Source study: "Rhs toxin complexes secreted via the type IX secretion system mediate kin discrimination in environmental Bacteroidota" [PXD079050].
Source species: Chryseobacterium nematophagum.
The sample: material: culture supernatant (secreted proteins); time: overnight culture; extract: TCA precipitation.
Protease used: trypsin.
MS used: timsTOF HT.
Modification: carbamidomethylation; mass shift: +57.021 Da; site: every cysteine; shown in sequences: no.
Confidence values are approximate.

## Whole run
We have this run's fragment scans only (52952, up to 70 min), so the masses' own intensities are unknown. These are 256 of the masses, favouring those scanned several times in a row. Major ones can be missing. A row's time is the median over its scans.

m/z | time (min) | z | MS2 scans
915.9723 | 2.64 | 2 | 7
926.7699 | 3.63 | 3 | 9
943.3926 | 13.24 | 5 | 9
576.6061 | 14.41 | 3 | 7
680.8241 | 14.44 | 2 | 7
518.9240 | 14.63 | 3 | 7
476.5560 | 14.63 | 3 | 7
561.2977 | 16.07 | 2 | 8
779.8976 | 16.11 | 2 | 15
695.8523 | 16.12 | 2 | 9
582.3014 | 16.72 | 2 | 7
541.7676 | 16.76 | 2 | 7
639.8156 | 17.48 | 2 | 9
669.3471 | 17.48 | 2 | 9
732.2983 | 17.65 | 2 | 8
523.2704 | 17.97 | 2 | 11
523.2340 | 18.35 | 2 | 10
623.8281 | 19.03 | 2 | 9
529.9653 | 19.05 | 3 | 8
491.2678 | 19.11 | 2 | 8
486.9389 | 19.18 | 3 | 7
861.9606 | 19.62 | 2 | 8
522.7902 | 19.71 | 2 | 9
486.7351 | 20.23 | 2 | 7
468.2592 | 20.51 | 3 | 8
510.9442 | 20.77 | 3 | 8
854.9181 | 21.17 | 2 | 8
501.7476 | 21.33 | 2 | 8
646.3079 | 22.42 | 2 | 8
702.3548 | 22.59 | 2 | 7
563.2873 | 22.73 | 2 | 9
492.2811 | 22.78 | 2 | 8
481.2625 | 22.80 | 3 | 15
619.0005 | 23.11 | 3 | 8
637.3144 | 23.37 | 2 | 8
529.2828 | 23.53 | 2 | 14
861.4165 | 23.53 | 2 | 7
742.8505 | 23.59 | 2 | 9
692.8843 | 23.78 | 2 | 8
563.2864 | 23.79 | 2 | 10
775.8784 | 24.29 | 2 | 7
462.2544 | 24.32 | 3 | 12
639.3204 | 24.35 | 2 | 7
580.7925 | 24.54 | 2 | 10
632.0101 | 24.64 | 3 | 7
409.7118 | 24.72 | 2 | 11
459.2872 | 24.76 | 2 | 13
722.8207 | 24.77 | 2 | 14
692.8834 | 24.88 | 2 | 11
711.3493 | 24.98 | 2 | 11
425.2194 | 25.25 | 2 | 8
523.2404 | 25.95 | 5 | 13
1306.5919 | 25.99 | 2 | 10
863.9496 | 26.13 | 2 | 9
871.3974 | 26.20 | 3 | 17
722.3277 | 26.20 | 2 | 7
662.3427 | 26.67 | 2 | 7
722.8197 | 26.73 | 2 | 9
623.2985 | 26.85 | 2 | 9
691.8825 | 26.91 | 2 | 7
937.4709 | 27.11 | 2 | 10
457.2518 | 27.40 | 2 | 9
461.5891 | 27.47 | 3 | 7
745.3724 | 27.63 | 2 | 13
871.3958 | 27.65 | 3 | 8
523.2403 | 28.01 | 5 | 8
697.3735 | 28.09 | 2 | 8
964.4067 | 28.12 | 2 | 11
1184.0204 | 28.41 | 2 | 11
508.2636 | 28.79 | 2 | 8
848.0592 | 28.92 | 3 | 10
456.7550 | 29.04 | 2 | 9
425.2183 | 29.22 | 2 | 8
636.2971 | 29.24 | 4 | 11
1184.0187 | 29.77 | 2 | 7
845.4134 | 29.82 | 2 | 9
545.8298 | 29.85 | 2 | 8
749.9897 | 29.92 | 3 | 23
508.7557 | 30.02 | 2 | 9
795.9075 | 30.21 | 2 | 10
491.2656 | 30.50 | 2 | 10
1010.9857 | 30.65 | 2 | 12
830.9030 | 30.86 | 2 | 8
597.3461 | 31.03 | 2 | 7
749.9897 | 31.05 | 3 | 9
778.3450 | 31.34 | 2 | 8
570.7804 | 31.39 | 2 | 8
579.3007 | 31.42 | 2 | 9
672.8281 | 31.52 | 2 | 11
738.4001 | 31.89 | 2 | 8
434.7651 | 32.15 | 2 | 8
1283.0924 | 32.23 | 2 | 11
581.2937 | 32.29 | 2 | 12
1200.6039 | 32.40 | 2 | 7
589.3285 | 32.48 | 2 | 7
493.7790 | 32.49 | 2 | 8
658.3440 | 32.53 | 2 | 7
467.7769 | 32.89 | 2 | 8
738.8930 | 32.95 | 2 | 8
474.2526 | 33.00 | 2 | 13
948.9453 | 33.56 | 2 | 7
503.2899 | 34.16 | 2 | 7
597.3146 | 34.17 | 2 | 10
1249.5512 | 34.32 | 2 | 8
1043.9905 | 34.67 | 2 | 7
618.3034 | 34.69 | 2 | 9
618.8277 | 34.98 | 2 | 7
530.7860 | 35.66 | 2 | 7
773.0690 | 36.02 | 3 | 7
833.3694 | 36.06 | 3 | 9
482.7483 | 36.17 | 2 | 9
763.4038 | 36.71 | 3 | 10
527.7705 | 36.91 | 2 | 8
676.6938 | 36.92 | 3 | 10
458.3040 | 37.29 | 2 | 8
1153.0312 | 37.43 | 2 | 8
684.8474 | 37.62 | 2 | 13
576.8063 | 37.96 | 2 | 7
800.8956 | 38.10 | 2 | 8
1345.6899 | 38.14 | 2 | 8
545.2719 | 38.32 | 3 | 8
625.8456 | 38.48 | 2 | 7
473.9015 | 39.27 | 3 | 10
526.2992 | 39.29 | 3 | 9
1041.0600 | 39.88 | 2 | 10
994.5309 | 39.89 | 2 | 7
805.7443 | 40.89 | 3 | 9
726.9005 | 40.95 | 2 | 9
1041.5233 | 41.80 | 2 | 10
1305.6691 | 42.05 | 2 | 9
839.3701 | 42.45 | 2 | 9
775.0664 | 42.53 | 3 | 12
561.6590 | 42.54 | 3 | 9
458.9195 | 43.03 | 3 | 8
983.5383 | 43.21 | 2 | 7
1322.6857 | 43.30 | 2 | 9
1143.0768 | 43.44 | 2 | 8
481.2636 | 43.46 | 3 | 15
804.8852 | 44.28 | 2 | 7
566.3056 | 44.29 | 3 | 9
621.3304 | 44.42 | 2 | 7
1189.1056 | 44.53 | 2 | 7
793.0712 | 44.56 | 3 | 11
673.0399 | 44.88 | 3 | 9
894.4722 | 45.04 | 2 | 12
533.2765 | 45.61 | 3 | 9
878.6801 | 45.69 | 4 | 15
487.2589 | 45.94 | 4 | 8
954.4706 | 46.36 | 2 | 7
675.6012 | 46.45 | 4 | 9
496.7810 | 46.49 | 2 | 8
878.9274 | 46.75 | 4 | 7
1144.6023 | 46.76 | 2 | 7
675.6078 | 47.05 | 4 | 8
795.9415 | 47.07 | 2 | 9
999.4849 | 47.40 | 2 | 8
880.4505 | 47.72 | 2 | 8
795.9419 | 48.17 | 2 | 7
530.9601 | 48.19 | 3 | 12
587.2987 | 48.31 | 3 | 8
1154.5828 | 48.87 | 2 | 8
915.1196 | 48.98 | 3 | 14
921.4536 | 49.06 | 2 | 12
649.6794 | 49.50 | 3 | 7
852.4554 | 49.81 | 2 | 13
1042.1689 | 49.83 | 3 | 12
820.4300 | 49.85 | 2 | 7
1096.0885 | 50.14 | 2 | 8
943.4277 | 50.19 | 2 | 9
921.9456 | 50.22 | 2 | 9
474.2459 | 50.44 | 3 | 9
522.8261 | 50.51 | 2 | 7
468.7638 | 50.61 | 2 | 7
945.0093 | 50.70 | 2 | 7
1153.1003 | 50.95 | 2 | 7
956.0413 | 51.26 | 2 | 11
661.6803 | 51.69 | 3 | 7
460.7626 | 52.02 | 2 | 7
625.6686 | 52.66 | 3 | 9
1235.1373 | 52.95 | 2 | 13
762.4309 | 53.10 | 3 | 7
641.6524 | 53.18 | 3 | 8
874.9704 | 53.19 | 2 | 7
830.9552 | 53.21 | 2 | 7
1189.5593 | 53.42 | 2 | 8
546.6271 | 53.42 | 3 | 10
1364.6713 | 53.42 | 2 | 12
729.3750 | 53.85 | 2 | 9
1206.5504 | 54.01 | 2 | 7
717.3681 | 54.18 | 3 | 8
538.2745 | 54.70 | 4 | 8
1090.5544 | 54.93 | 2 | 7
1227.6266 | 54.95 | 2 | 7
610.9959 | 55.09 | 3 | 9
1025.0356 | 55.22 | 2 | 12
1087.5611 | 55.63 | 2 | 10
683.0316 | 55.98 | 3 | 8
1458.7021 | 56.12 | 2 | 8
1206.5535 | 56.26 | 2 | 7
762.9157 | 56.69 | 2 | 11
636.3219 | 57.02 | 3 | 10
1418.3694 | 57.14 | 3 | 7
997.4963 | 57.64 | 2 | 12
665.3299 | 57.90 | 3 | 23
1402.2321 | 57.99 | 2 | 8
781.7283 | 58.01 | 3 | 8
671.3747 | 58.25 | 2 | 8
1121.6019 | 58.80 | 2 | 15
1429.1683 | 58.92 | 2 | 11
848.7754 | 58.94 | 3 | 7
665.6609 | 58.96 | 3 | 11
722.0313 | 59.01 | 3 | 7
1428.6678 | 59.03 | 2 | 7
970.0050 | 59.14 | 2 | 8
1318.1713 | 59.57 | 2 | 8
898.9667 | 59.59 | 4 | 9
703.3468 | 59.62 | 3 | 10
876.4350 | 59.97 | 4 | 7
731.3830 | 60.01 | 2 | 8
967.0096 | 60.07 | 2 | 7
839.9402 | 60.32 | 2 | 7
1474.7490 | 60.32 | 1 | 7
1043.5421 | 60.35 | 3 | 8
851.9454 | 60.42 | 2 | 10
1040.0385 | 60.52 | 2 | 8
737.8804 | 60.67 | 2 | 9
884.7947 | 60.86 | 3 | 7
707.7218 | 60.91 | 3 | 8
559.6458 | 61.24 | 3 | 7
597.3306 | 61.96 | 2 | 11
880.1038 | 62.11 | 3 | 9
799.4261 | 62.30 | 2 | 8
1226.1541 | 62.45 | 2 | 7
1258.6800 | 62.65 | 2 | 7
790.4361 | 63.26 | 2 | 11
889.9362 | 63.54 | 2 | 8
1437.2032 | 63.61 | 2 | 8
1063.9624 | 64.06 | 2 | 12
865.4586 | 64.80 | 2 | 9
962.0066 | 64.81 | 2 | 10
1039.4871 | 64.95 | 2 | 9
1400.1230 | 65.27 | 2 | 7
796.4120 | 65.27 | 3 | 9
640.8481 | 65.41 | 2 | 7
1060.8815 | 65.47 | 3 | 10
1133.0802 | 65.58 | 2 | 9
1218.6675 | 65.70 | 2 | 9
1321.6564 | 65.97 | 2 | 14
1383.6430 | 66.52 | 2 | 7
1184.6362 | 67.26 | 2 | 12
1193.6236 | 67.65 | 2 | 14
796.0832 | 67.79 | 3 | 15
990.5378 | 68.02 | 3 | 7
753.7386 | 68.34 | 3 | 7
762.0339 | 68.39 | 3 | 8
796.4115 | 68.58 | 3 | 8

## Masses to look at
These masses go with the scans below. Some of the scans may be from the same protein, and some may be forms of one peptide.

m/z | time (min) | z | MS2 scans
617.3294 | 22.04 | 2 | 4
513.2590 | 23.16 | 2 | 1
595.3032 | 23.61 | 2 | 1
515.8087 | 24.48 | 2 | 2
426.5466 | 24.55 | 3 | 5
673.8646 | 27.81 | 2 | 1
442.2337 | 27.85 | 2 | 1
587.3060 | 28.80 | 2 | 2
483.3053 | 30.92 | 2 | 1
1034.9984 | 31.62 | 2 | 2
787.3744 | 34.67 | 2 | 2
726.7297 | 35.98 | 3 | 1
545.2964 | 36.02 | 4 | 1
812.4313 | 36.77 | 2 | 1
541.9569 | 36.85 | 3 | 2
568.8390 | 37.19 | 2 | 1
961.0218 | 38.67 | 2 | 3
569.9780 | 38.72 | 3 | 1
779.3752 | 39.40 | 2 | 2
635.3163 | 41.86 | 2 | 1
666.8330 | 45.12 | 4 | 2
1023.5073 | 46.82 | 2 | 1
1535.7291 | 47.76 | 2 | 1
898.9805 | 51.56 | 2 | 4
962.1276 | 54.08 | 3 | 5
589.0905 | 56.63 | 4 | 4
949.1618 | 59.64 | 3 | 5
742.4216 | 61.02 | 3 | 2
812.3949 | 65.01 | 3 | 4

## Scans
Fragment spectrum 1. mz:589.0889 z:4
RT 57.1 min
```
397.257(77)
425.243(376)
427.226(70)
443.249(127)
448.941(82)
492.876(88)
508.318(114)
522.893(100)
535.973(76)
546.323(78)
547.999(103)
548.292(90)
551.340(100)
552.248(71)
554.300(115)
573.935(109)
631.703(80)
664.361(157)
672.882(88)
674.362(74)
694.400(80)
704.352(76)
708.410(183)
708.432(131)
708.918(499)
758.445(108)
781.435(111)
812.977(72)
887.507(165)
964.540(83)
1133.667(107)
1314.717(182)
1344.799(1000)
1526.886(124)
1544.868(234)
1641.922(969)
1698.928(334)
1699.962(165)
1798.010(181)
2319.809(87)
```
Candidate: IDLTIVGPEAPLVAGLKDEFKK
Match confidence: fairly high, 90%
Runners-up: none in contention
Source protein: Phosphoribosylamine--glycine ligase (purD, A0A3M7LCL0)
Matched peaks: y8 = 964.540, y12 = 1344.799, y12(3+) = 448.941, y13(2+) = 708.410, y14 = 1544.868, y15 = 1641.922, y16 = 1698.928, y17 = 1798.010, b4 = 443.249, y14-H2O = 1526.886, b4-H2O = 425.243, b7-H2O = 694.400

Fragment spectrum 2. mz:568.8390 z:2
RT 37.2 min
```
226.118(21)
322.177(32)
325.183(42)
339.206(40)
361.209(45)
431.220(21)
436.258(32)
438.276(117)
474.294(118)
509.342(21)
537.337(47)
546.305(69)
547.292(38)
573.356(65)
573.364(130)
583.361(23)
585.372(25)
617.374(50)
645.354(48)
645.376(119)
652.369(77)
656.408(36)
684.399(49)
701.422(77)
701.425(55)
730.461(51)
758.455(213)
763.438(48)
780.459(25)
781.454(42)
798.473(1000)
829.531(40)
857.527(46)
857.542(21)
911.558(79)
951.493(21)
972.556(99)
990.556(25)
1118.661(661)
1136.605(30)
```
Candidate: QPIPQVLVDK
Match confidence: high, 99%
Runners-up: none in contention
Source protein: Dipeptidyl carboxypeptidase (D1632_05040, A0A3M7LCQ5)
Matched peaks: y3 = 361.209, y4 = 474.294, y5 = 573.364, y6 = 701.422, y7 = 798.473, y8 = 911.558, b2 = 226.118, b3 = 339.206, b4 = 436.258, b9 = 990.556, y6-NH3 = 684.399, y7-H2O = 780.459, y7-NH3 = 781.454, b3-NH3 = 322.177, b5-H2O = 546.305, b5-NH3 = 547.292, b6-H2O = 645.376, b7-H2O = 758.455, b8-H2O = 857.527, b9-H2O = 972.556, internal-IPQV = 438.276, internal-PQVLV = 537.337, internal-PQVLVD = 652.369

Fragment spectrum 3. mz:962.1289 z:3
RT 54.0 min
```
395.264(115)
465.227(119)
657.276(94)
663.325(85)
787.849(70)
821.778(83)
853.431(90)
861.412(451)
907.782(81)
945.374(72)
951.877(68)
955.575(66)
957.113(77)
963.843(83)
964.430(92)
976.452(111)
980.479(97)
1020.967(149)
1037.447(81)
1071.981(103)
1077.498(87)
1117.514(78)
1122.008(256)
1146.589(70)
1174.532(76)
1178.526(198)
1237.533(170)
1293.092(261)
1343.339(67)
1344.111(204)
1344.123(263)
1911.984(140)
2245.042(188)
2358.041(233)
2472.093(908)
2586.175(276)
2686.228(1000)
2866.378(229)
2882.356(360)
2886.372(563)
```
Candidate: VVTLNDTTFNLMIEDTTDPTEYHSK
Match confidence: fairly high, 90%
Runners-up: none in contention
Source protein: Lipocalin-like domain-containing protein (D1632_17625, A0A3M7L5W8)
Matched peaks: y7 = 861.412, y8 = 976.452, y9 = 1077.498, y10 = 1178.526, y17(2+) = 1020.967, y19(2+) = 1122.008, y20 = 2358.041, y21 = 2472.093, y22(2+) = 1293.092, y23 = 2686.228, b4-H2O = 395.264

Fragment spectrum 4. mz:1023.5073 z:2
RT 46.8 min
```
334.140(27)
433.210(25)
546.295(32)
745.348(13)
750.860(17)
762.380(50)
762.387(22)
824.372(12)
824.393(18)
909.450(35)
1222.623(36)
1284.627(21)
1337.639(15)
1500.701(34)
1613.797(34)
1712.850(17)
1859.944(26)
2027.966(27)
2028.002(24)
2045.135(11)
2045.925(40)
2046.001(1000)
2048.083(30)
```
Candidate: ADFVLYDGQKFPFENQK
Match confidence: high, 99%
Runners-up: none in contention
Source protein: Class I SAM-dependent methyltransferase (D1632_13120, A0A3M7L938)
Matched peaks: y6 = 762.380, y7 = 909.450, y10 = 1222.623, y11 = 1337.639, y12 = 1500.701, y12(2+) = 750.860, y13 = 1613.797, y14 = 1712.850, y15 = 1859.944, b3 = 334.140, b4 = 433.210, b5 = 546.295, b7 = 824.393, b11 = 1284.627, y6-NH3 = 745.348, prec = 2046.001

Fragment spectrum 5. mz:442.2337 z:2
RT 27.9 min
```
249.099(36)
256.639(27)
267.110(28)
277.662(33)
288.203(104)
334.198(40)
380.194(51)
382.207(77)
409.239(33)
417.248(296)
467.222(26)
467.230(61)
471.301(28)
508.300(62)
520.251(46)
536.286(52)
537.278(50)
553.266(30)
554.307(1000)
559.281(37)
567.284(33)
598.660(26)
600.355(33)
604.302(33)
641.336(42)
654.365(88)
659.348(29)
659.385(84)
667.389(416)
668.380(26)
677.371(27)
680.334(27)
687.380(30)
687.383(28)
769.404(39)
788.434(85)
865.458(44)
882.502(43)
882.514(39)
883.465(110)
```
Candidate: SEIHELR
Match confidence: fairly high, 95%
Runners-up: none in contention
Source protein: Phosphoribosylamine--glycine ligase (purD, A0A3M7LCL0)
Matched peaks: y2 = 288.203, y3 = 417.248, y4 = 554.307, y5 = 667.389, y5(2+) = 334.198, b4 = 467.222, y4-H2O = 536.286, y4-NH3 = 537.278, prec = 883.465, internal-HE-H2O = 249.099, internal-HE = 267.110, internal-EIH = 380.194

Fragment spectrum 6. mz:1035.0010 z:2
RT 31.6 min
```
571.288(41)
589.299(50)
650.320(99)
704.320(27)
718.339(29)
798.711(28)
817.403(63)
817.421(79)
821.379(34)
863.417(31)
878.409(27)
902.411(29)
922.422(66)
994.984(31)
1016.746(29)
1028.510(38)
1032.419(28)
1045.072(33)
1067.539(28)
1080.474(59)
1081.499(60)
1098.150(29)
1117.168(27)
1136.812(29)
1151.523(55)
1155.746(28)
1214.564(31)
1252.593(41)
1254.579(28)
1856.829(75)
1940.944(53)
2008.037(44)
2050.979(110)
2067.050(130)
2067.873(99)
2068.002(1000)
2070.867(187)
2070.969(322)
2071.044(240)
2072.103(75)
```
Candidate: VIMSGTEVTAGTTGNPNYEK
Match confidence: fairly high, 90%
Runners-up: none in contention
Source protein: Uncharacterized protein (D1632_13190, A0A3M7L745)
Matched peaks: y5 = 650.320, y7 = 821.379, y8 = 922.422, y11 = 1151.523, y12 = 1252.593, y17(2+) = 863.417, y18 = 1856.829, b6 = 589.299, b7 = 718.339, b8 = 817.421, b6-H2O = 571.288, b11-H2O = 1028.510

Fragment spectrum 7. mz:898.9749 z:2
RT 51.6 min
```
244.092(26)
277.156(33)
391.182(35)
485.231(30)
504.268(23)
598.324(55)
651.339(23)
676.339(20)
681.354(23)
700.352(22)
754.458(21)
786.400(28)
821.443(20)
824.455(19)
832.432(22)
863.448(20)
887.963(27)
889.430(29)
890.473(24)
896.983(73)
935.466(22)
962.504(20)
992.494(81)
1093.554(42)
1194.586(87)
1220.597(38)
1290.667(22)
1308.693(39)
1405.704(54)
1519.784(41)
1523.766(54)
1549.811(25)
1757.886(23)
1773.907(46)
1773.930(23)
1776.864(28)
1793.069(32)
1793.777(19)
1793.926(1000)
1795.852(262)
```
Candidate: YILSVGNSVDLNQAFR selected as M+1
Match confidence: medium, 70%
Runners-up: none in contention
Source protein: Dipeptidyl carboxypeptidase (D1632_05040, A0A3M7LCQ5), if the peptide is right
Matched peaks: y7 = 863.448, y8 = 962.504, y11 = 1220.597, y14 = 1519.784, b2 = 277.156, y12-H2O(2+) = 651.339

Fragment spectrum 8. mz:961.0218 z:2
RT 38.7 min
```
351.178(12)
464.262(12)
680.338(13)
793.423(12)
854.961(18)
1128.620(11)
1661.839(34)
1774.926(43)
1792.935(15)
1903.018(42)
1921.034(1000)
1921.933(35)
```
Candidate: NVHLSEIHELRDFAIK
Match confidence: fairly high, 90%
Runners-up: none in contention
Source protein: Phosphoribosylamine--glycine ligase (purD, A0A3M7LCL0)
Matched peaks: y9 = 1128.620, b3 = 351.178, b4 = 464.262, b6 = 680.338, b7 = 793.423, b14 = 1661.839, b15 = 1774.926, prec = 1921.034

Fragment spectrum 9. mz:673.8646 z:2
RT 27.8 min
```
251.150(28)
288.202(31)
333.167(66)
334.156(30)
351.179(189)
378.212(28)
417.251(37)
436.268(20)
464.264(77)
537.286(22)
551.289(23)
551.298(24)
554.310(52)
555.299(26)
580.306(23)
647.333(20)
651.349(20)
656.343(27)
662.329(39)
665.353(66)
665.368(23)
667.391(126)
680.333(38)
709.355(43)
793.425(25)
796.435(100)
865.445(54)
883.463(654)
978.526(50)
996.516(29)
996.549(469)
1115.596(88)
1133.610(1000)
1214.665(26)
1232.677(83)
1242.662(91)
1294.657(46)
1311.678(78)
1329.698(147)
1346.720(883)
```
Against scan 5, the neutral mass is about 463.26 Da heavier. The peaks in common include scan 5's y2, y3, y4 and y5.
Candidate: NVHLSEIHELR
Match confidence: high, 99%
Runners-up: none in contention
Source protein: Phosphoribosylamine--glycine ligase (purD, A0A3M7LCL0)
Matched peaks: y2 = 288.202, y3 = 417.251, y4 = 554.310, y5 = 667.391, y6 = 796.435, y7 = 883.463, y8 = 996.549, y9 = 1133.610, y10 = 1232.677, b3 = 351.179, b4 = 464.264, b5 = 551.289, b6 = 680.333, b7 = 793.425, y4-NH3 = 537.286, y7-H2O = 865.445, y8-H2O = 978.526, y9-H2O = 1115.596, y10-H2O = 1214.665, b3-H2O = 333.167, b3-NH3 = 334.156, b6-H2O = 662.329, a4 = 436.268, prec-NH3(2+) = 665.353, prec = 1346.720, internal-HL = 251.150

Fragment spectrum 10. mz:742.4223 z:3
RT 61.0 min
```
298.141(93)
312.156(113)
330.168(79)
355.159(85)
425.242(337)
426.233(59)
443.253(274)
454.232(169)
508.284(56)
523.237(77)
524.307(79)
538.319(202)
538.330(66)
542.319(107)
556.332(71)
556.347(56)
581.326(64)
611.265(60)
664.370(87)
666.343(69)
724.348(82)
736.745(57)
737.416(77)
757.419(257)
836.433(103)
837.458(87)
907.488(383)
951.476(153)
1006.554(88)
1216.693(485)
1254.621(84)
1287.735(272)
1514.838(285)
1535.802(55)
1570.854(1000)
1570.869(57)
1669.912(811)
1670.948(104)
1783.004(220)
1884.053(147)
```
Relative to scan 1, this peptide measures about 128.08 Da lighter. Recurring here: scan 1's b4. Shifted by that mass: that scan's y12 to 1216.693 (y11 here), y16 to 1570.854 (y15 here), y17 to 1669.912 (y16 here).
Candidate: IDLTIVGPEAPLVAGLKDEFK
Match confidence: high, 99%
Runners-up: none in contention
Source protein: Phosphoribosylamine--glycine ligase (purD, A0A3M7LCL0)
Matched peaks: y5 = 666.343, y8 = 907.488, y9 = 1006.554, y11 = 1216.693, y12 = 1287.735, y14(2+) = 757.419, y15 = 1570.854, y16 = 1669.912, y17 = 1783.004, y18 = 1884.053, b4 = 443.253, b5 = 556.332, b4-H2O = 425.242, b5-H2O = 538.319, b17-NH3 = 1670.948, prec-NH3(3+) = 736.745, internal-PEA = 298.141, internal-DLT-H2O = 312.156, internal-DLT = 330.168, internal-GPEA = 355.159

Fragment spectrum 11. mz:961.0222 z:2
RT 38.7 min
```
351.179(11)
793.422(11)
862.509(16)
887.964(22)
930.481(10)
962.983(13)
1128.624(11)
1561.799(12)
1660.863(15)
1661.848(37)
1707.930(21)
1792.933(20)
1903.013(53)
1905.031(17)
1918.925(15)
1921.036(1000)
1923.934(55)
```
Same precursor as scan 8 and at about the same time. Recurring here: scan 8's b3, b7, b14 and y9.
Candidate: NVHLSEIHELRDFAIK
Match confidence: fairly high, 90%
Runners-up: none in contention
Source protein: Phosphoribosylamine--glycine ligase (purD, A0A3M7LCL0)
Matched peaks: y7 = 862.509, y9 = 1128.624, y14 = 1707.930, b3 = 351.179, b7 = 793.422, b8 = 930.481, b14 = 1661.848, b15(2+) = 887.964, prec = 1921.036

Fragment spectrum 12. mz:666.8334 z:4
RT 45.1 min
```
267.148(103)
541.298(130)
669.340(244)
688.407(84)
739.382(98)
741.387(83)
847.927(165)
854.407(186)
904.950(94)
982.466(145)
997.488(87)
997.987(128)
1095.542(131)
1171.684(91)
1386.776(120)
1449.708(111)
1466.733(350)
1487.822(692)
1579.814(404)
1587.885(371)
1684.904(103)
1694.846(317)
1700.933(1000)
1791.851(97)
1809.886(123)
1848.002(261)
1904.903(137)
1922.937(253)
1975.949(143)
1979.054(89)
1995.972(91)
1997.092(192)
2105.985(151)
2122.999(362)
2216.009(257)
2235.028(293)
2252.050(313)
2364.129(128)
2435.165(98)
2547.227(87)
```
Candidate: unassigned
Several fragments fit a peptide of similar m/z: VQALEEANNDLENKIQDWYDKK, 4+, precursor 666.58. Ions: b5 = 541.298, y5 = 739.382, y6 = 854.407, y7 = 982.466, y8 = 1095.542, y11 = 1466.733, y12 = 1579.814, y13 = 1694.846, b16 = 1809.886, y17 = 2122.999, y18 = 2252.050

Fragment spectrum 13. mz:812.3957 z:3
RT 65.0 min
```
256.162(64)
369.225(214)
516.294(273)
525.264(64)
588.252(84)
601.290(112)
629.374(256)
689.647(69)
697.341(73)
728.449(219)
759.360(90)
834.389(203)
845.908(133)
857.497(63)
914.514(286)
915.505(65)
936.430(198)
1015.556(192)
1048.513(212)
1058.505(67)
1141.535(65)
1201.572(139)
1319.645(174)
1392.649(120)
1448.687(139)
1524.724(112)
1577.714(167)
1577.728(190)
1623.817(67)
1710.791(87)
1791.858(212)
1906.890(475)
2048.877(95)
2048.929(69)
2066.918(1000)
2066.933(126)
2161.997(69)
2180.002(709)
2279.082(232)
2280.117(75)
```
Candidate: GVVICDTLEEAEATIHDFM[Oxidation]IR
Match confidence: high, 99%
Runners-up: none in contention
Source protein: Phosphoribosylamine--glycine ligase (purD, A0A3M7LCL0)
Matched peaks: y5 = 697.341, y6 = 834.389, y11 = 1319.645, y12 = 1448.687, y13 = 1577.728, y14(2+) = 845.908, y15 = 1791.858, y16 = 1906.890, y17 = 2066.918, y18 = 2180.002, y19 = 2279.082, b3 = 256.162, y17-H2O = 2048.929, y18-H2O = 2161.997

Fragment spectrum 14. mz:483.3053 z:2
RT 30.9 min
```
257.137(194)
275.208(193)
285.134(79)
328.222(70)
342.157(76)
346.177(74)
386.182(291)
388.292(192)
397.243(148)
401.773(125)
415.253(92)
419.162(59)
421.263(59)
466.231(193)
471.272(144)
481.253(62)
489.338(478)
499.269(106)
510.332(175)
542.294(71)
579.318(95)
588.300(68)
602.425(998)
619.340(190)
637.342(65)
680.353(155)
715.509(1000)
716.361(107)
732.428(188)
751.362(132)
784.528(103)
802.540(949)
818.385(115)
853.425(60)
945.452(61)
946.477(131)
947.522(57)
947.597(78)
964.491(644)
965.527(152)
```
Candidate: YSILTIKK
Match confidence: high, 99%
Runners-up: none in contention
Source protein: Class I SAM-dependent methyltransferase (D1632_13120, A0A3M7L938)
Matched peaks: y2 = 275.208, y3 = 388.292, y4 = 489.338, y5 = 602.425, y6 = 715.509, y7 = 802.540, y7(2+) = 401.773, y7-H2O = 784.528, b3-H2O = 346.177, internal-ILT = 328.222, internal-SILT = 415.253

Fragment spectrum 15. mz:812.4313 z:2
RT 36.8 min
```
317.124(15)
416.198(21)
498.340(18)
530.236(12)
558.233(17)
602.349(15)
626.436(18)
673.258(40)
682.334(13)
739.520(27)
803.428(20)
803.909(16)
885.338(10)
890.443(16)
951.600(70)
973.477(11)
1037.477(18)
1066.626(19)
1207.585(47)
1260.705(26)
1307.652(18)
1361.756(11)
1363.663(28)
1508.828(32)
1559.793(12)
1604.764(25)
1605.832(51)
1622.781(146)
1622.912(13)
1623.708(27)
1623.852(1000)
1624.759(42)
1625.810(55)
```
Candidate: DFTGHDPDIKPLLR
Match confidence: high, 99%
Runners-up: none in contention
Source protein: Dipeptidyl carboxypeptidase (D1632_05040, A0A3M7LCQ5)
Matched peaks: y4 = 498.340, y5 = 626.436, y6 = 739.520, y8 = 951.600, y9 = 1066.626, y10(2+) = 602.349, y11 = 1260.705, y12 = 1361.756, y13 = 1508.828, b5 = 558.233, b6 = 673.258, b8 = 885.338, a5 = 530.236, prec-H2O(2+) = 803.428, prec-NH3(2+) = 803.909, prec = 1623.852

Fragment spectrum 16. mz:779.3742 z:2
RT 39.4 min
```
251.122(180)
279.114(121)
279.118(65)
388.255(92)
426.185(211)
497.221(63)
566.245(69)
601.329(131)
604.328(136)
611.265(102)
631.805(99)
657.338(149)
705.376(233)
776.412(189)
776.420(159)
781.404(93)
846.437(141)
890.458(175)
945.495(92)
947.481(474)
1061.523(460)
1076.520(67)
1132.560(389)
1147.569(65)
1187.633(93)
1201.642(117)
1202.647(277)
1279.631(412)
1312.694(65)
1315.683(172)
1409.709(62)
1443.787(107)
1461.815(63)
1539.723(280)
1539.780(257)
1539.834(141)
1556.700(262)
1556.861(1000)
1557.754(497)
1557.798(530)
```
Candidate: MFFANGNATTDAIGK
Match confidence: high, 99%
Runners-up: none in contention
Source protein: Phosphoribosylamine--glycine ligase (purD, A0A3M7LCL0)
Matched peaks: y4 = 388.255, y6 = 604.328, y7 = 705.376, y8 = 776.412, y9 = 890.458, y10 = 947.481, y11 = 1061.523, y12 = 1132.560, y13 = 1279.631, b2 = 279.118, b3 = 426.185, b4 = 497.221, b5 = 611.265, y13-NH3(2+) = 631.805, a2 = 251.122

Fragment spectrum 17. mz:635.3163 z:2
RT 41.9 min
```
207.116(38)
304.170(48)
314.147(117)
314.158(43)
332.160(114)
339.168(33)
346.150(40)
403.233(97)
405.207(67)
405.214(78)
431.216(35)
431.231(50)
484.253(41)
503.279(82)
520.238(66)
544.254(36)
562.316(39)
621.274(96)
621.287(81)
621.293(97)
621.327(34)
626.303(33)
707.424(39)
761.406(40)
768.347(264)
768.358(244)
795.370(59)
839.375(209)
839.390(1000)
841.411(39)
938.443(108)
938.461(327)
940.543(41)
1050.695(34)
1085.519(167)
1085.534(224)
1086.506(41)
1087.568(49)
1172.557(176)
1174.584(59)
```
Candidate: unassigned

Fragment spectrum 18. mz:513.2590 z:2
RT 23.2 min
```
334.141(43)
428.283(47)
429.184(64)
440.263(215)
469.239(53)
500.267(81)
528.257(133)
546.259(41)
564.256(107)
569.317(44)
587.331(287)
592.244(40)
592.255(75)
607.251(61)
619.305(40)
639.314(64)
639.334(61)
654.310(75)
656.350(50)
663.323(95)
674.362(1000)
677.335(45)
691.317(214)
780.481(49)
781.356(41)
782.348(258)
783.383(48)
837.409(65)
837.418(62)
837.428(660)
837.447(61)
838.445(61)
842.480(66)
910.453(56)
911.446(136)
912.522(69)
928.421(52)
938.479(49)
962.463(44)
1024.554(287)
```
Candidate: STYSFGHVK
Match confidence: high, 99%
Runners-up: none in contention
Source protein: Uncharacterized protein (D1632_13190, A0A3M7L745)
Matched peaks: y4 = 440.263, y5 = 587.331, y6 = 674.362, y7 = 837.428, y8 = 938.479, y6-H2O = 656.350, b3-H2O = 334.141

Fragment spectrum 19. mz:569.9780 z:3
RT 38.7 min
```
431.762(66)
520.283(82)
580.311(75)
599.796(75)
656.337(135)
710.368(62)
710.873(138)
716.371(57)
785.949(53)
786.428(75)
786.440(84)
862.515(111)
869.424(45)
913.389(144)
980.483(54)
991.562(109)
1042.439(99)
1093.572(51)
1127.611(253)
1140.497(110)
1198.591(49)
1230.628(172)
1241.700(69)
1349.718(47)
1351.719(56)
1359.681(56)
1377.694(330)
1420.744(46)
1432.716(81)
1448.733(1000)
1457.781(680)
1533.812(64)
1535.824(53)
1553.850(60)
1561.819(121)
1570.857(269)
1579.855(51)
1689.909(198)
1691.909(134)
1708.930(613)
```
Relative to scan 8, this peptide measures about 213.12 Da lighter. Moved by the same mass: that scan's b7 to 580.311 (b5 here), b14 to 1448.733 (b12 here), b15 to 1561.819 (b13 here).
Candidate: HLSEIHELRDFAIK
Match confidence: high, 99%
Runners-up: none in contention
Source protein: Phosphoribosylamine--glycine ligase (purD, A0A3M7LCL0)
Matched peaks: y7 = 862.515, y7(2+) = 431.762, y8 = 991.562, y10 = 1241.700, y12 = 1457.781, y13 = 1570.857, b5 = 580.311, b10 = 1230.628, b11 = 1377.694, b12 = 1448.733, b13 = 1561.819, y13-NH3 = 1553.850, b11-H2O = 1359.681, a12 = 1420.744, a13 = 1533.812

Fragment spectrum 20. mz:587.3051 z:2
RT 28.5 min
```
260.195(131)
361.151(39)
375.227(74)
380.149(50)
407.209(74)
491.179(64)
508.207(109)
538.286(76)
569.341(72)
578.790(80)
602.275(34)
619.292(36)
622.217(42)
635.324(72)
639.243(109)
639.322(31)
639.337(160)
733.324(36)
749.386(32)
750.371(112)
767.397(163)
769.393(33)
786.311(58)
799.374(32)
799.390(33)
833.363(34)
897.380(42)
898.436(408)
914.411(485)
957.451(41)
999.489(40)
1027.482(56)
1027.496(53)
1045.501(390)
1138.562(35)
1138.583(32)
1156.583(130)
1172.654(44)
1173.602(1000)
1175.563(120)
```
Candidate: KFMQTYDIK
Match confidence: high, 99%
Runners-up: none in contention
Source protein: Phosphoribosylamine--glycine ligase (purD, A0A3M7LCL0)
Matched peaks: y2 = 260.195, y3 = 375.227, y4 = 538.286, y5 = 639.337, y6 = 767.397, y7 = 898.436, y8 = 1045.501, b3 = 407.209, b6 = 799.374, b7 = 914.411, b8 = 1027.496, y6-H2O = 749.386, y6-NH3 = 750.371, b5-NH3 = 619.292, b7-NH3 = 897.380, prec-NH3(2+) = 578.790, prec = 1173.602, internal-TYD = 380.149, internal-QTYD = 508.207

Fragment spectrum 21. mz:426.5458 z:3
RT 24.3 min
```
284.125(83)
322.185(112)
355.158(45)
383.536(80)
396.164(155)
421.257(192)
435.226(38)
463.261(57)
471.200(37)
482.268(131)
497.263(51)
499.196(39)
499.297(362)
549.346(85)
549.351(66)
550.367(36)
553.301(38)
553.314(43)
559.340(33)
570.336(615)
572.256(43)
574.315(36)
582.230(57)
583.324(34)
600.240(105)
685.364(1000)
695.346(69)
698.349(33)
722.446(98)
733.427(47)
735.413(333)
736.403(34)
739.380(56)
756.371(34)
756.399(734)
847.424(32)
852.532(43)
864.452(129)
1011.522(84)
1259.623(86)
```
Candidate: unidentified

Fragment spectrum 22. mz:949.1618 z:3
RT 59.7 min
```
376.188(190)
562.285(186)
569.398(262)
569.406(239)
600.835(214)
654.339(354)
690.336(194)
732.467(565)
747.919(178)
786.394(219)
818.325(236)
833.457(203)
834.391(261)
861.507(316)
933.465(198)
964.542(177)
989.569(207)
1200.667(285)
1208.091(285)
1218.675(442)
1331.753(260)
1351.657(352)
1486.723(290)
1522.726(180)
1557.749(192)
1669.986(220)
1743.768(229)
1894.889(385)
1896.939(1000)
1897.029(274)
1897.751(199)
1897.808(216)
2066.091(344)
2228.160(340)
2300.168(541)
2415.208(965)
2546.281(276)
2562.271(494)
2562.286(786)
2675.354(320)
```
Candidate: AVIFDAYNEAKEYIQTQEYPLVIK
Match confidence: high, 99%
Runners-up: none in contention
Source protein: Phosphoribosylamine--glycine ligase (purD, A0A3M7LCL0)
Matched peaks: y5 = 569.406, y6 = 732.467, y7 = 861.507, y8 = 989.569, y10 = 1218.675, y11 = 1331.753, y12(2+) = 747.919, y17 = 2066.091, y19 = 2300.168, y20 = 2415.208, y20(2+) = 1208.091, y21 = 2562.271, y22 = 2675.354, b12 = 1351.657, y10-H2O = 1200.667, y10-H2O(2+) = 600.835, internal-IFD = 376.188

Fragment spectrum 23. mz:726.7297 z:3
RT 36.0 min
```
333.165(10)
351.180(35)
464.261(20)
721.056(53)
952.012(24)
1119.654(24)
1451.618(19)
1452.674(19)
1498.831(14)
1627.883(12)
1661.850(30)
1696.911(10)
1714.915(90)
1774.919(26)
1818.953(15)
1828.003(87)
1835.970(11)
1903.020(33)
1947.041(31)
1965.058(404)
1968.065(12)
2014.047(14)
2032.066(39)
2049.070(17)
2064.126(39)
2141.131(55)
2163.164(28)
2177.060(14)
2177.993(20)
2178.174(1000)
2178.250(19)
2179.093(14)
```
Against scan 11, the neutral mass is about 257.14 Da heavier. Shared peaks include that scan's b3 and b14. Shifted by that mass: scan 11's y7 to 1119.654 (y9 here), y14 to 1965.058 (y16 here).
Candidate: NVHLSEIHELRDFAIKEK
Match confidence: high, 99%
Runners-up: none in contention
Source protein: Phosphoribosylamine--glycine ligase (purD, A0A3M7LCL0)
Matched peaks: y9 = 1119.654, y12 = 1498.831, y13 = 1627.883, y14 = 1714.915, y15 = 1828.003, y16 = 1965.058, y17 = 2064.126, b3 = 351.180, b4 = 464.261, b14 = 1661.850, b15 = 1774.919, b16 = 1903.020, b16(2+) = 952.012, b17 = 2032.066, y14-H2O = 1696.911, y16-H2O = 1947.041, b3-H2O = 333.165, b17-H2O = 2014.047, prec-NH3(3+) = 721.056, prec = 2178.174

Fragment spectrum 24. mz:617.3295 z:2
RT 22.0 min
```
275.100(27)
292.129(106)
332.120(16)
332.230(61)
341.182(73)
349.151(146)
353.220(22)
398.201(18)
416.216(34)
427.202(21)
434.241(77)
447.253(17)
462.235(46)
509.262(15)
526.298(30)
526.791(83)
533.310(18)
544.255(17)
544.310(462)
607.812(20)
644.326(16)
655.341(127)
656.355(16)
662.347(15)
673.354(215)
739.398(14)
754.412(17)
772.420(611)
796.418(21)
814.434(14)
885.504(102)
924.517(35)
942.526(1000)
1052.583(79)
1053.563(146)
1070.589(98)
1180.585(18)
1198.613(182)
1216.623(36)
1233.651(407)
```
Candidate: YQGIVEPDKGK
Match confidence: high, 99%
Runners-up: none in contention
Source protein: Lipocalin-like domain-containing protein (D1632_17625, A0A3M7L5W8)
Matched peaks: y3 = 332.230, y4 = 447.253, y5 = 544.310, y6 = 673.354, y7 = 772.420, y8 = 885.504, y9 = 942.526, y10 = 1070.589, b2 = 292.129, b3 = 349.151, b4 = 462.235, y5-H2O = 526.298, y6-H2O = 655.341, y7-H2O = 754.412, y9-H2O = 924.517, y10-H2O = 1052.583, y10-NH3 = 1053.563, y10-H2O(2+) = 526.791, b2-NH3 = 275.100, a4 = 434.241, prec = 1233.651, internal-PDK = 341.182, internal-PDKG = 398.201

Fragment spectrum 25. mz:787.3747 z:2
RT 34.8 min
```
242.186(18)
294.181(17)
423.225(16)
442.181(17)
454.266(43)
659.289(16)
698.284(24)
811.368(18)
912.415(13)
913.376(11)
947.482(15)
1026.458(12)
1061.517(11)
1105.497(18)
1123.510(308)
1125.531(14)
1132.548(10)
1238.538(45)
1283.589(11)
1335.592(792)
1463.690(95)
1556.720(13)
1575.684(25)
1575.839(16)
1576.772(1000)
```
Against scan 16, the neutral mass is about 16.00 Da heavier. The peaks in common include scan 16's y10, y11 and y12. Moved by the same mass: that scan's b3 to 442.181.
Candidate: M[Oxidation]FFANGNATTDAIGK
Match confidence: low, 60%
Runners-up: none in contention
Source protein: Phosphoribosylamine--glycine ligase (purD, A0A3M7LCL0), if the peptide is right
Matched peaks: y10 = 947.482, y11 = 1061.517, y12 = 1132.548, b3 = 442.181

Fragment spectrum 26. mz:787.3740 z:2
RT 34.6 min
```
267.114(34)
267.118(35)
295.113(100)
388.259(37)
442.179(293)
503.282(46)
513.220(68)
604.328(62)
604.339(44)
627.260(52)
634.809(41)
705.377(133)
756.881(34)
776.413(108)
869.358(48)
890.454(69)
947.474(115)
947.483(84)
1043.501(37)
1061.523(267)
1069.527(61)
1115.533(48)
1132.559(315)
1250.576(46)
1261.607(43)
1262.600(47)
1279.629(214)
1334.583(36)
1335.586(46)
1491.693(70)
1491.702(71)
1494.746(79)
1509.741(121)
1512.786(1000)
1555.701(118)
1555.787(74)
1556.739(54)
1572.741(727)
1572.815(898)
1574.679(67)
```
Against scan 16, the neutral mass is about 16.00 Da heavier. Recurring here: that scan's y6, y7, y8, y9, y10, y11, y12 and y13. Shifted by that mass: that scan's b2 to 295.113, b3 to 442.179, b4 to 513.220, b5 to 627.260.
Candidate: M[Oxidation]FFANGNATTDAIGK
Match confidence: high, 99%
Runners-up: none in contention
Source protein: Phosphoribosylamine--glycine ligase (purD, A0A3M7LCL0)
Matched peaks: y4 = 388.259, y5 = 503.282, y6 = 604.328, y7 = 705.377, y8 = 776.413, y9 = 890.454, y10 = 947.483, y11 = 1061.523, y12 = 1132.559, y13 = 1279.629, b2 = 295.113, b3 = 442.179, b4 = 513.220, b5 = 627.260, b8 = 869.358, y11-H2O = 1043.501, y12-NH3 = 1115.533, y13-H2O = 1261.607, y13-NH3 = 1262.600, a2 = 267.118

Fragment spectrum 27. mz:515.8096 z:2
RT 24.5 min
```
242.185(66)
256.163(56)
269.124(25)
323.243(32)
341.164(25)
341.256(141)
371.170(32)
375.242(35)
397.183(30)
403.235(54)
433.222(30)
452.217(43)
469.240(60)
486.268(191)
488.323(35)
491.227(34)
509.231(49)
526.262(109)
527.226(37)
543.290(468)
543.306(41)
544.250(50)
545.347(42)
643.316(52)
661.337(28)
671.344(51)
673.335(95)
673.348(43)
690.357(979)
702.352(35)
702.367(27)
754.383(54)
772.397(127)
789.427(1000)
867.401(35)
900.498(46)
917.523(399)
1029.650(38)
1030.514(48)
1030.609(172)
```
Candidate: LKVFGPNQK
Match confidence: high, 99%
Runners-up: none in contention
Source protein: Phosphoribosylamine--glycine ligase (purD, A0A3M7LCL0)
Matched peaks: y4 = 486.268, y5 = 543.290, y6 = 690.357, y7 = 789.427, y8 = 917.523, b2 = 242.185, b3 = 341.256, b4 = 488.323, b5 = 545.347, y4-NH3 = 469.240, y5-NH3 = 526.262, y6-NH3 = 673.335, y7-NH3 = 772.397, y8-NH3 = 900.498, b3-H2O = 323.243, prec = 1030.609, internal-GPN = 269.124, internal-KVF = 375.242, internal-GPNQ = 397.183

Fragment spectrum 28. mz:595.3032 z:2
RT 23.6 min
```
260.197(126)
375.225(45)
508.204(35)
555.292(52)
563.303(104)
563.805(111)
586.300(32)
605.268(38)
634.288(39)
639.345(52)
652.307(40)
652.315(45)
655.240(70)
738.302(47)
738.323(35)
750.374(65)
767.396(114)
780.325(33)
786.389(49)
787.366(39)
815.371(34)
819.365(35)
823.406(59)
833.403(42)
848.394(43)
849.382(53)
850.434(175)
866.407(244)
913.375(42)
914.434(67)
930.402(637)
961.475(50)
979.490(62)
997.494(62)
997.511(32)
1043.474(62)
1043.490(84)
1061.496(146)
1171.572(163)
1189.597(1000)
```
Relative to scan 20, this peptide measures about 16.00 Da heavier. Shared peaks include that scan's y2, y3, y5 and y6. Moved by the same mass: scan 20's b6 to 815.371, b7 to 930.402, b8 to 1043.490, y7 to 914.434, y8 to 1061.496.
Candidate: KFM[Oxidation]QTYDIK
Match confidence: high, 99%
Runners-up: none in contention
Source protein: Phosphoribosylamine--glycine ligase (purD, A0A3M7LCL0)
Matched peaks: y2 = 260.197, y3 = 375.225, y5 = 639.345, y6 = 767.396, y7 = 914.434, y8 = 1061.496, b5 = 652.315, b6 = 815.371, b7 = 930.402, b8 = 1043.490, y6-NH3 = 750.374, y7-CH4SO = 850.434, b7-CH4SO = 866.407, b7-NH3 = 913.375, b8-CH4SO = 979.490, prec-CH4SO(2+) = 563.303, prec-H2O(2+) = 586.300, prec = 1189.597, internal-QTYD = 508.204, prec-CH4SO(2+)+i = 563.805

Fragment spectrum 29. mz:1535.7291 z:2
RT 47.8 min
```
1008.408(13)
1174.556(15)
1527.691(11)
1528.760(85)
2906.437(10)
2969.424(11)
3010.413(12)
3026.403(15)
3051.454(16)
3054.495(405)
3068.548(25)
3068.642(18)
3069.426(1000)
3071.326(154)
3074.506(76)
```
Candidate: EVLTTVETGEDPVTDVITYNSCQQESR
Match confidence: low, 60%
Runners-up: none in contention
Source protein: Lipocalin-like domain-containing protein (D1632_17625, A0A3M7L5W8), if the peptide is right
Matched peaks: y8 = 1008.408, b11 = 1174.556

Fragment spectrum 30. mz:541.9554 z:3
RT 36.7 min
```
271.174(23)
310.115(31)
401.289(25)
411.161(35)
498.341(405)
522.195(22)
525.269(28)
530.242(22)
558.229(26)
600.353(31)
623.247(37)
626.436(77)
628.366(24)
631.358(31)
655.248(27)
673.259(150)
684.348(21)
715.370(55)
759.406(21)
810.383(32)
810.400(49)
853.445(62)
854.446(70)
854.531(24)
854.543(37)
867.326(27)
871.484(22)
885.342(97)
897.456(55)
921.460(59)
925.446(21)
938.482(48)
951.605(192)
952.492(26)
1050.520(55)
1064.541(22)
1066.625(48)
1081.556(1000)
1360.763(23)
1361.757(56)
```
The same neutral mass as scan 15, in a different charge state and at about the same time. Shared peaks include scan 15's b5, b6, b8, y4, y5, y8, y9 and y12.
Candidate: DFTGHDPDIKPLLR
Match confidence: high, 99%
Runners-up: none in contention
Source protein: Dipeptidyl carboxypeptidase (D1632_05040, A0A3M7LCQ5)
Matched peaks: y3 = 401.289, y4 = 498.341, y5 = 626.436, y7 = 854.543, y8 = 951.605, y9 = 1066.625, y12 = 1361.757, b5 = 558.229, b6 = 673.259, b8 = 885.342, y2-NH3 = 271.174, b6-H2O = 655.248, b8-H2O = 867.326, internal-GHD = 310.115, internal-TGHD = 411.161

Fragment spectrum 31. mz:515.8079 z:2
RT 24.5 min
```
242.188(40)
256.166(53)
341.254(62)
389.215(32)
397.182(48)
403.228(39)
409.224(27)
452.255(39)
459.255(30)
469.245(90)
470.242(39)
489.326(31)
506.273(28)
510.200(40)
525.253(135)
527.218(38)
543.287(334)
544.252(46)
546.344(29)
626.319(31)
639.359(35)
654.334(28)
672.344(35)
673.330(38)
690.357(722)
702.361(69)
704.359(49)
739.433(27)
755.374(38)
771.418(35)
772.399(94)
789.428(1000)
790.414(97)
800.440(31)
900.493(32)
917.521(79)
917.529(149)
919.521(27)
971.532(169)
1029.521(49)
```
Same precursor as scan 27 and at about the same time. The peaks in common include scan 27's b2, b3, y5, y6, y7 and y8.
Candidate: LKVFGPNQK
Match confidence: high, 99%
Runners-up: none in contention
Source protein: Phosphoribosylamine--glycine ligase (purD, A0A3M7LCL0)
Matched peaks: y3 = 389.215, y5 = 543.287, y6 = 690.357, y7 = 789.428, y8 = 917.521, b2 = 242.188, b3 = 341.254, y4-NH3 = 469.245, y6-NH3 = 673.330, y7-NH3 = 772.399, y8-NH3 = 900.493, internal-GPNQ = 397.182

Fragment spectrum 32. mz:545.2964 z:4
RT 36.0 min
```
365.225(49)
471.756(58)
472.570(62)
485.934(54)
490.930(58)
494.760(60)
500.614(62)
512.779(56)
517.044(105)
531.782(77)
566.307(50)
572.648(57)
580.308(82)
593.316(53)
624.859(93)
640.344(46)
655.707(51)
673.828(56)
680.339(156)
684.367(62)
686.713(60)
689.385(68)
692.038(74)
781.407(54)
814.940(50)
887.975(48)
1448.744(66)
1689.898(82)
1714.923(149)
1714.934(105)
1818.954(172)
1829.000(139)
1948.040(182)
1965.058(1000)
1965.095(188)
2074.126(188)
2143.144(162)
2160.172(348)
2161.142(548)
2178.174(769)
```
Against scan 9, the neutral mass is about 831.44 Da heavier. Shared peaks include that scan's b6. Shifted by that mass: that scan's y7 to 1714.923 (y14 here), y9 to 1965.058 (y16 here).
Candidate: NVHLSEIHELRDFAIKEK
Match confidence: fairly high, 90%
Runners-up: none in contention
Source protein: Phosphoribosylamine--glycine ligase (purD, A0A3M7LCL0)
Matched peaks: y10(2+) = 624.859, y14 = 1714.923, y16 = 1965.058, y16(3+) = 655.707, b6 = 680.339, b15(2+) = 887.975, y11-H2O(2+) = 684.367, y16-NH3 = 1948.040, prec = 2178.174

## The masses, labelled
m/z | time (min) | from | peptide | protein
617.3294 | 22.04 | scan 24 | YQGIVEPDKGK | Lipocalin-like domain-containing protein (A0A3M7L5W8)
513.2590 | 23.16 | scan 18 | STYSFGHVK | Uncharacterized protein (A0A3M7L745)
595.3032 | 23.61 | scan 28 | KFM[Oxidation]QTYDIK | purD
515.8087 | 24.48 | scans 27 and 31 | LKVFGPNQK | purD
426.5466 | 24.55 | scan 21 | unlabelled | -
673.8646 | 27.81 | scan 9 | NVHLSEIHELR | purD
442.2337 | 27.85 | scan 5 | SEIHELR | purD
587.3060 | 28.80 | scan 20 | KFMQTYDIK | purD
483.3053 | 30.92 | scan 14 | YSILTIKK | Class I SAM-dependent methyltransferase (A0A3M7L938)
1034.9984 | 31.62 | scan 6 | VIMSGTEVTAGTTGNPNYEK | Uncharacterized protein (A0A3M7L745)
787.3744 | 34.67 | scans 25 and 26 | M[Oxidation]FFANGNATTDAIGK | purD
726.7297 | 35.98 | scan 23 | NVHLSEIHELRDFAIKEK | purD
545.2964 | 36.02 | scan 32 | NVHLSEIHELRDFAIKEK | purD
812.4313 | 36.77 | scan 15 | DFTGHDPDIKPLLR | Dipeptidyl carboxypeptidase (A0A3M7LCQ5)
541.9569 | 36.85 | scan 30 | DFTGHDPDIKPLLR | Dipeptidyl carboxypeptidase (A0A3M7LCQ5)
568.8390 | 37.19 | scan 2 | QPIPQVLVDK | Dipeptidyl carboxypeptidase (A0A3M7LCQ5)
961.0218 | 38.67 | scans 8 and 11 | NVHLSEIHELRDFAIK | purD
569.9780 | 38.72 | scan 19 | HLSEIHELRDFAIK | purD
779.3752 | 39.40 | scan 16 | MFFANGNATTDAIGK | purD
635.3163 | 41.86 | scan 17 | unlabelled | -
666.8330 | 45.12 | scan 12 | unlabelled | -
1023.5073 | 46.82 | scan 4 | ADFVLYDGQKFPFENQK | Class I SAM-dependent methyltransferase (A0A3M7L938)
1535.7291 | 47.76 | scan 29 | EVLTTVETGEDPVTDVITYNSCQQESR (uncertain) | Lipocalin-like domain-containing protein (A0A3M7L5W8), if the peptide is right
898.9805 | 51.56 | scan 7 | YILSVGNSVDLNQAFR selected as M+1 (uncertain) | Dipeptidyl carboxypeptidase (A0A3M7LCQ5), if the peptide is right
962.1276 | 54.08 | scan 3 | VVTLNDTTFNLMIEDTTDPTEYHSK | Lipocalin-like domain-containing protein (A0A3M7L5W8)
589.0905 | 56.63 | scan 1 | IDLTIVGPEAPLVAGLKDEFKK | purD
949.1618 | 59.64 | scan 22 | AVIFDAYNEAKEYIQTQEYPLVIK | purD
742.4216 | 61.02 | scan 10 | IDLTIVGPEAPLVAGLKDEFK | purD
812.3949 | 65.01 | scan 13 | GVVICDTLEEAEATIHDFM[Oxidation]IR | purD

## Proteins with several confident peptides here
- Scans 1, 5, 8, 9, 10, 11, 13, 16, 19, 20, 22, 23, 26, 27, 28, 31 and 32: 12 peptides of Phosphoribosylamine--glycine ligase (purD, A0A3M7LCL0). These scans cover residues 28-82, 85-93, 106-114, 118-141 and 150-170 of its 412 residues. Scan 25 may belong here too.
- Scans 2, 15 and 30: 2 peptides of Dipeptidyl carboxypeptidase (D1632_05040, A0A3M7LCQ5). These scans cover residues 557-566 and 693-706 of its 712 residues. Scan 7 may belong here too.
- Scans 3 and 24: 2 peptides of Lipocalin-like domain-containing protein (D1632_17625, A0A3M7L5W8). These scans cover residues 112-147 of its 156 residues. Scan 29 may belong here too.
- Scans 4 and 14: 2 peptides of Class I SAM-dependent methyltransferase (D1632_13120, A0A3M7L938). These scans cover residues 100-116 and 211-218 of its 218 residues.
- Scans 6 and 18: 2 peptides of Uncharacterized protein (D1632_13190, A0A3M7L745). These scans cover residues 76-84 and 165-184 of its 342 residues.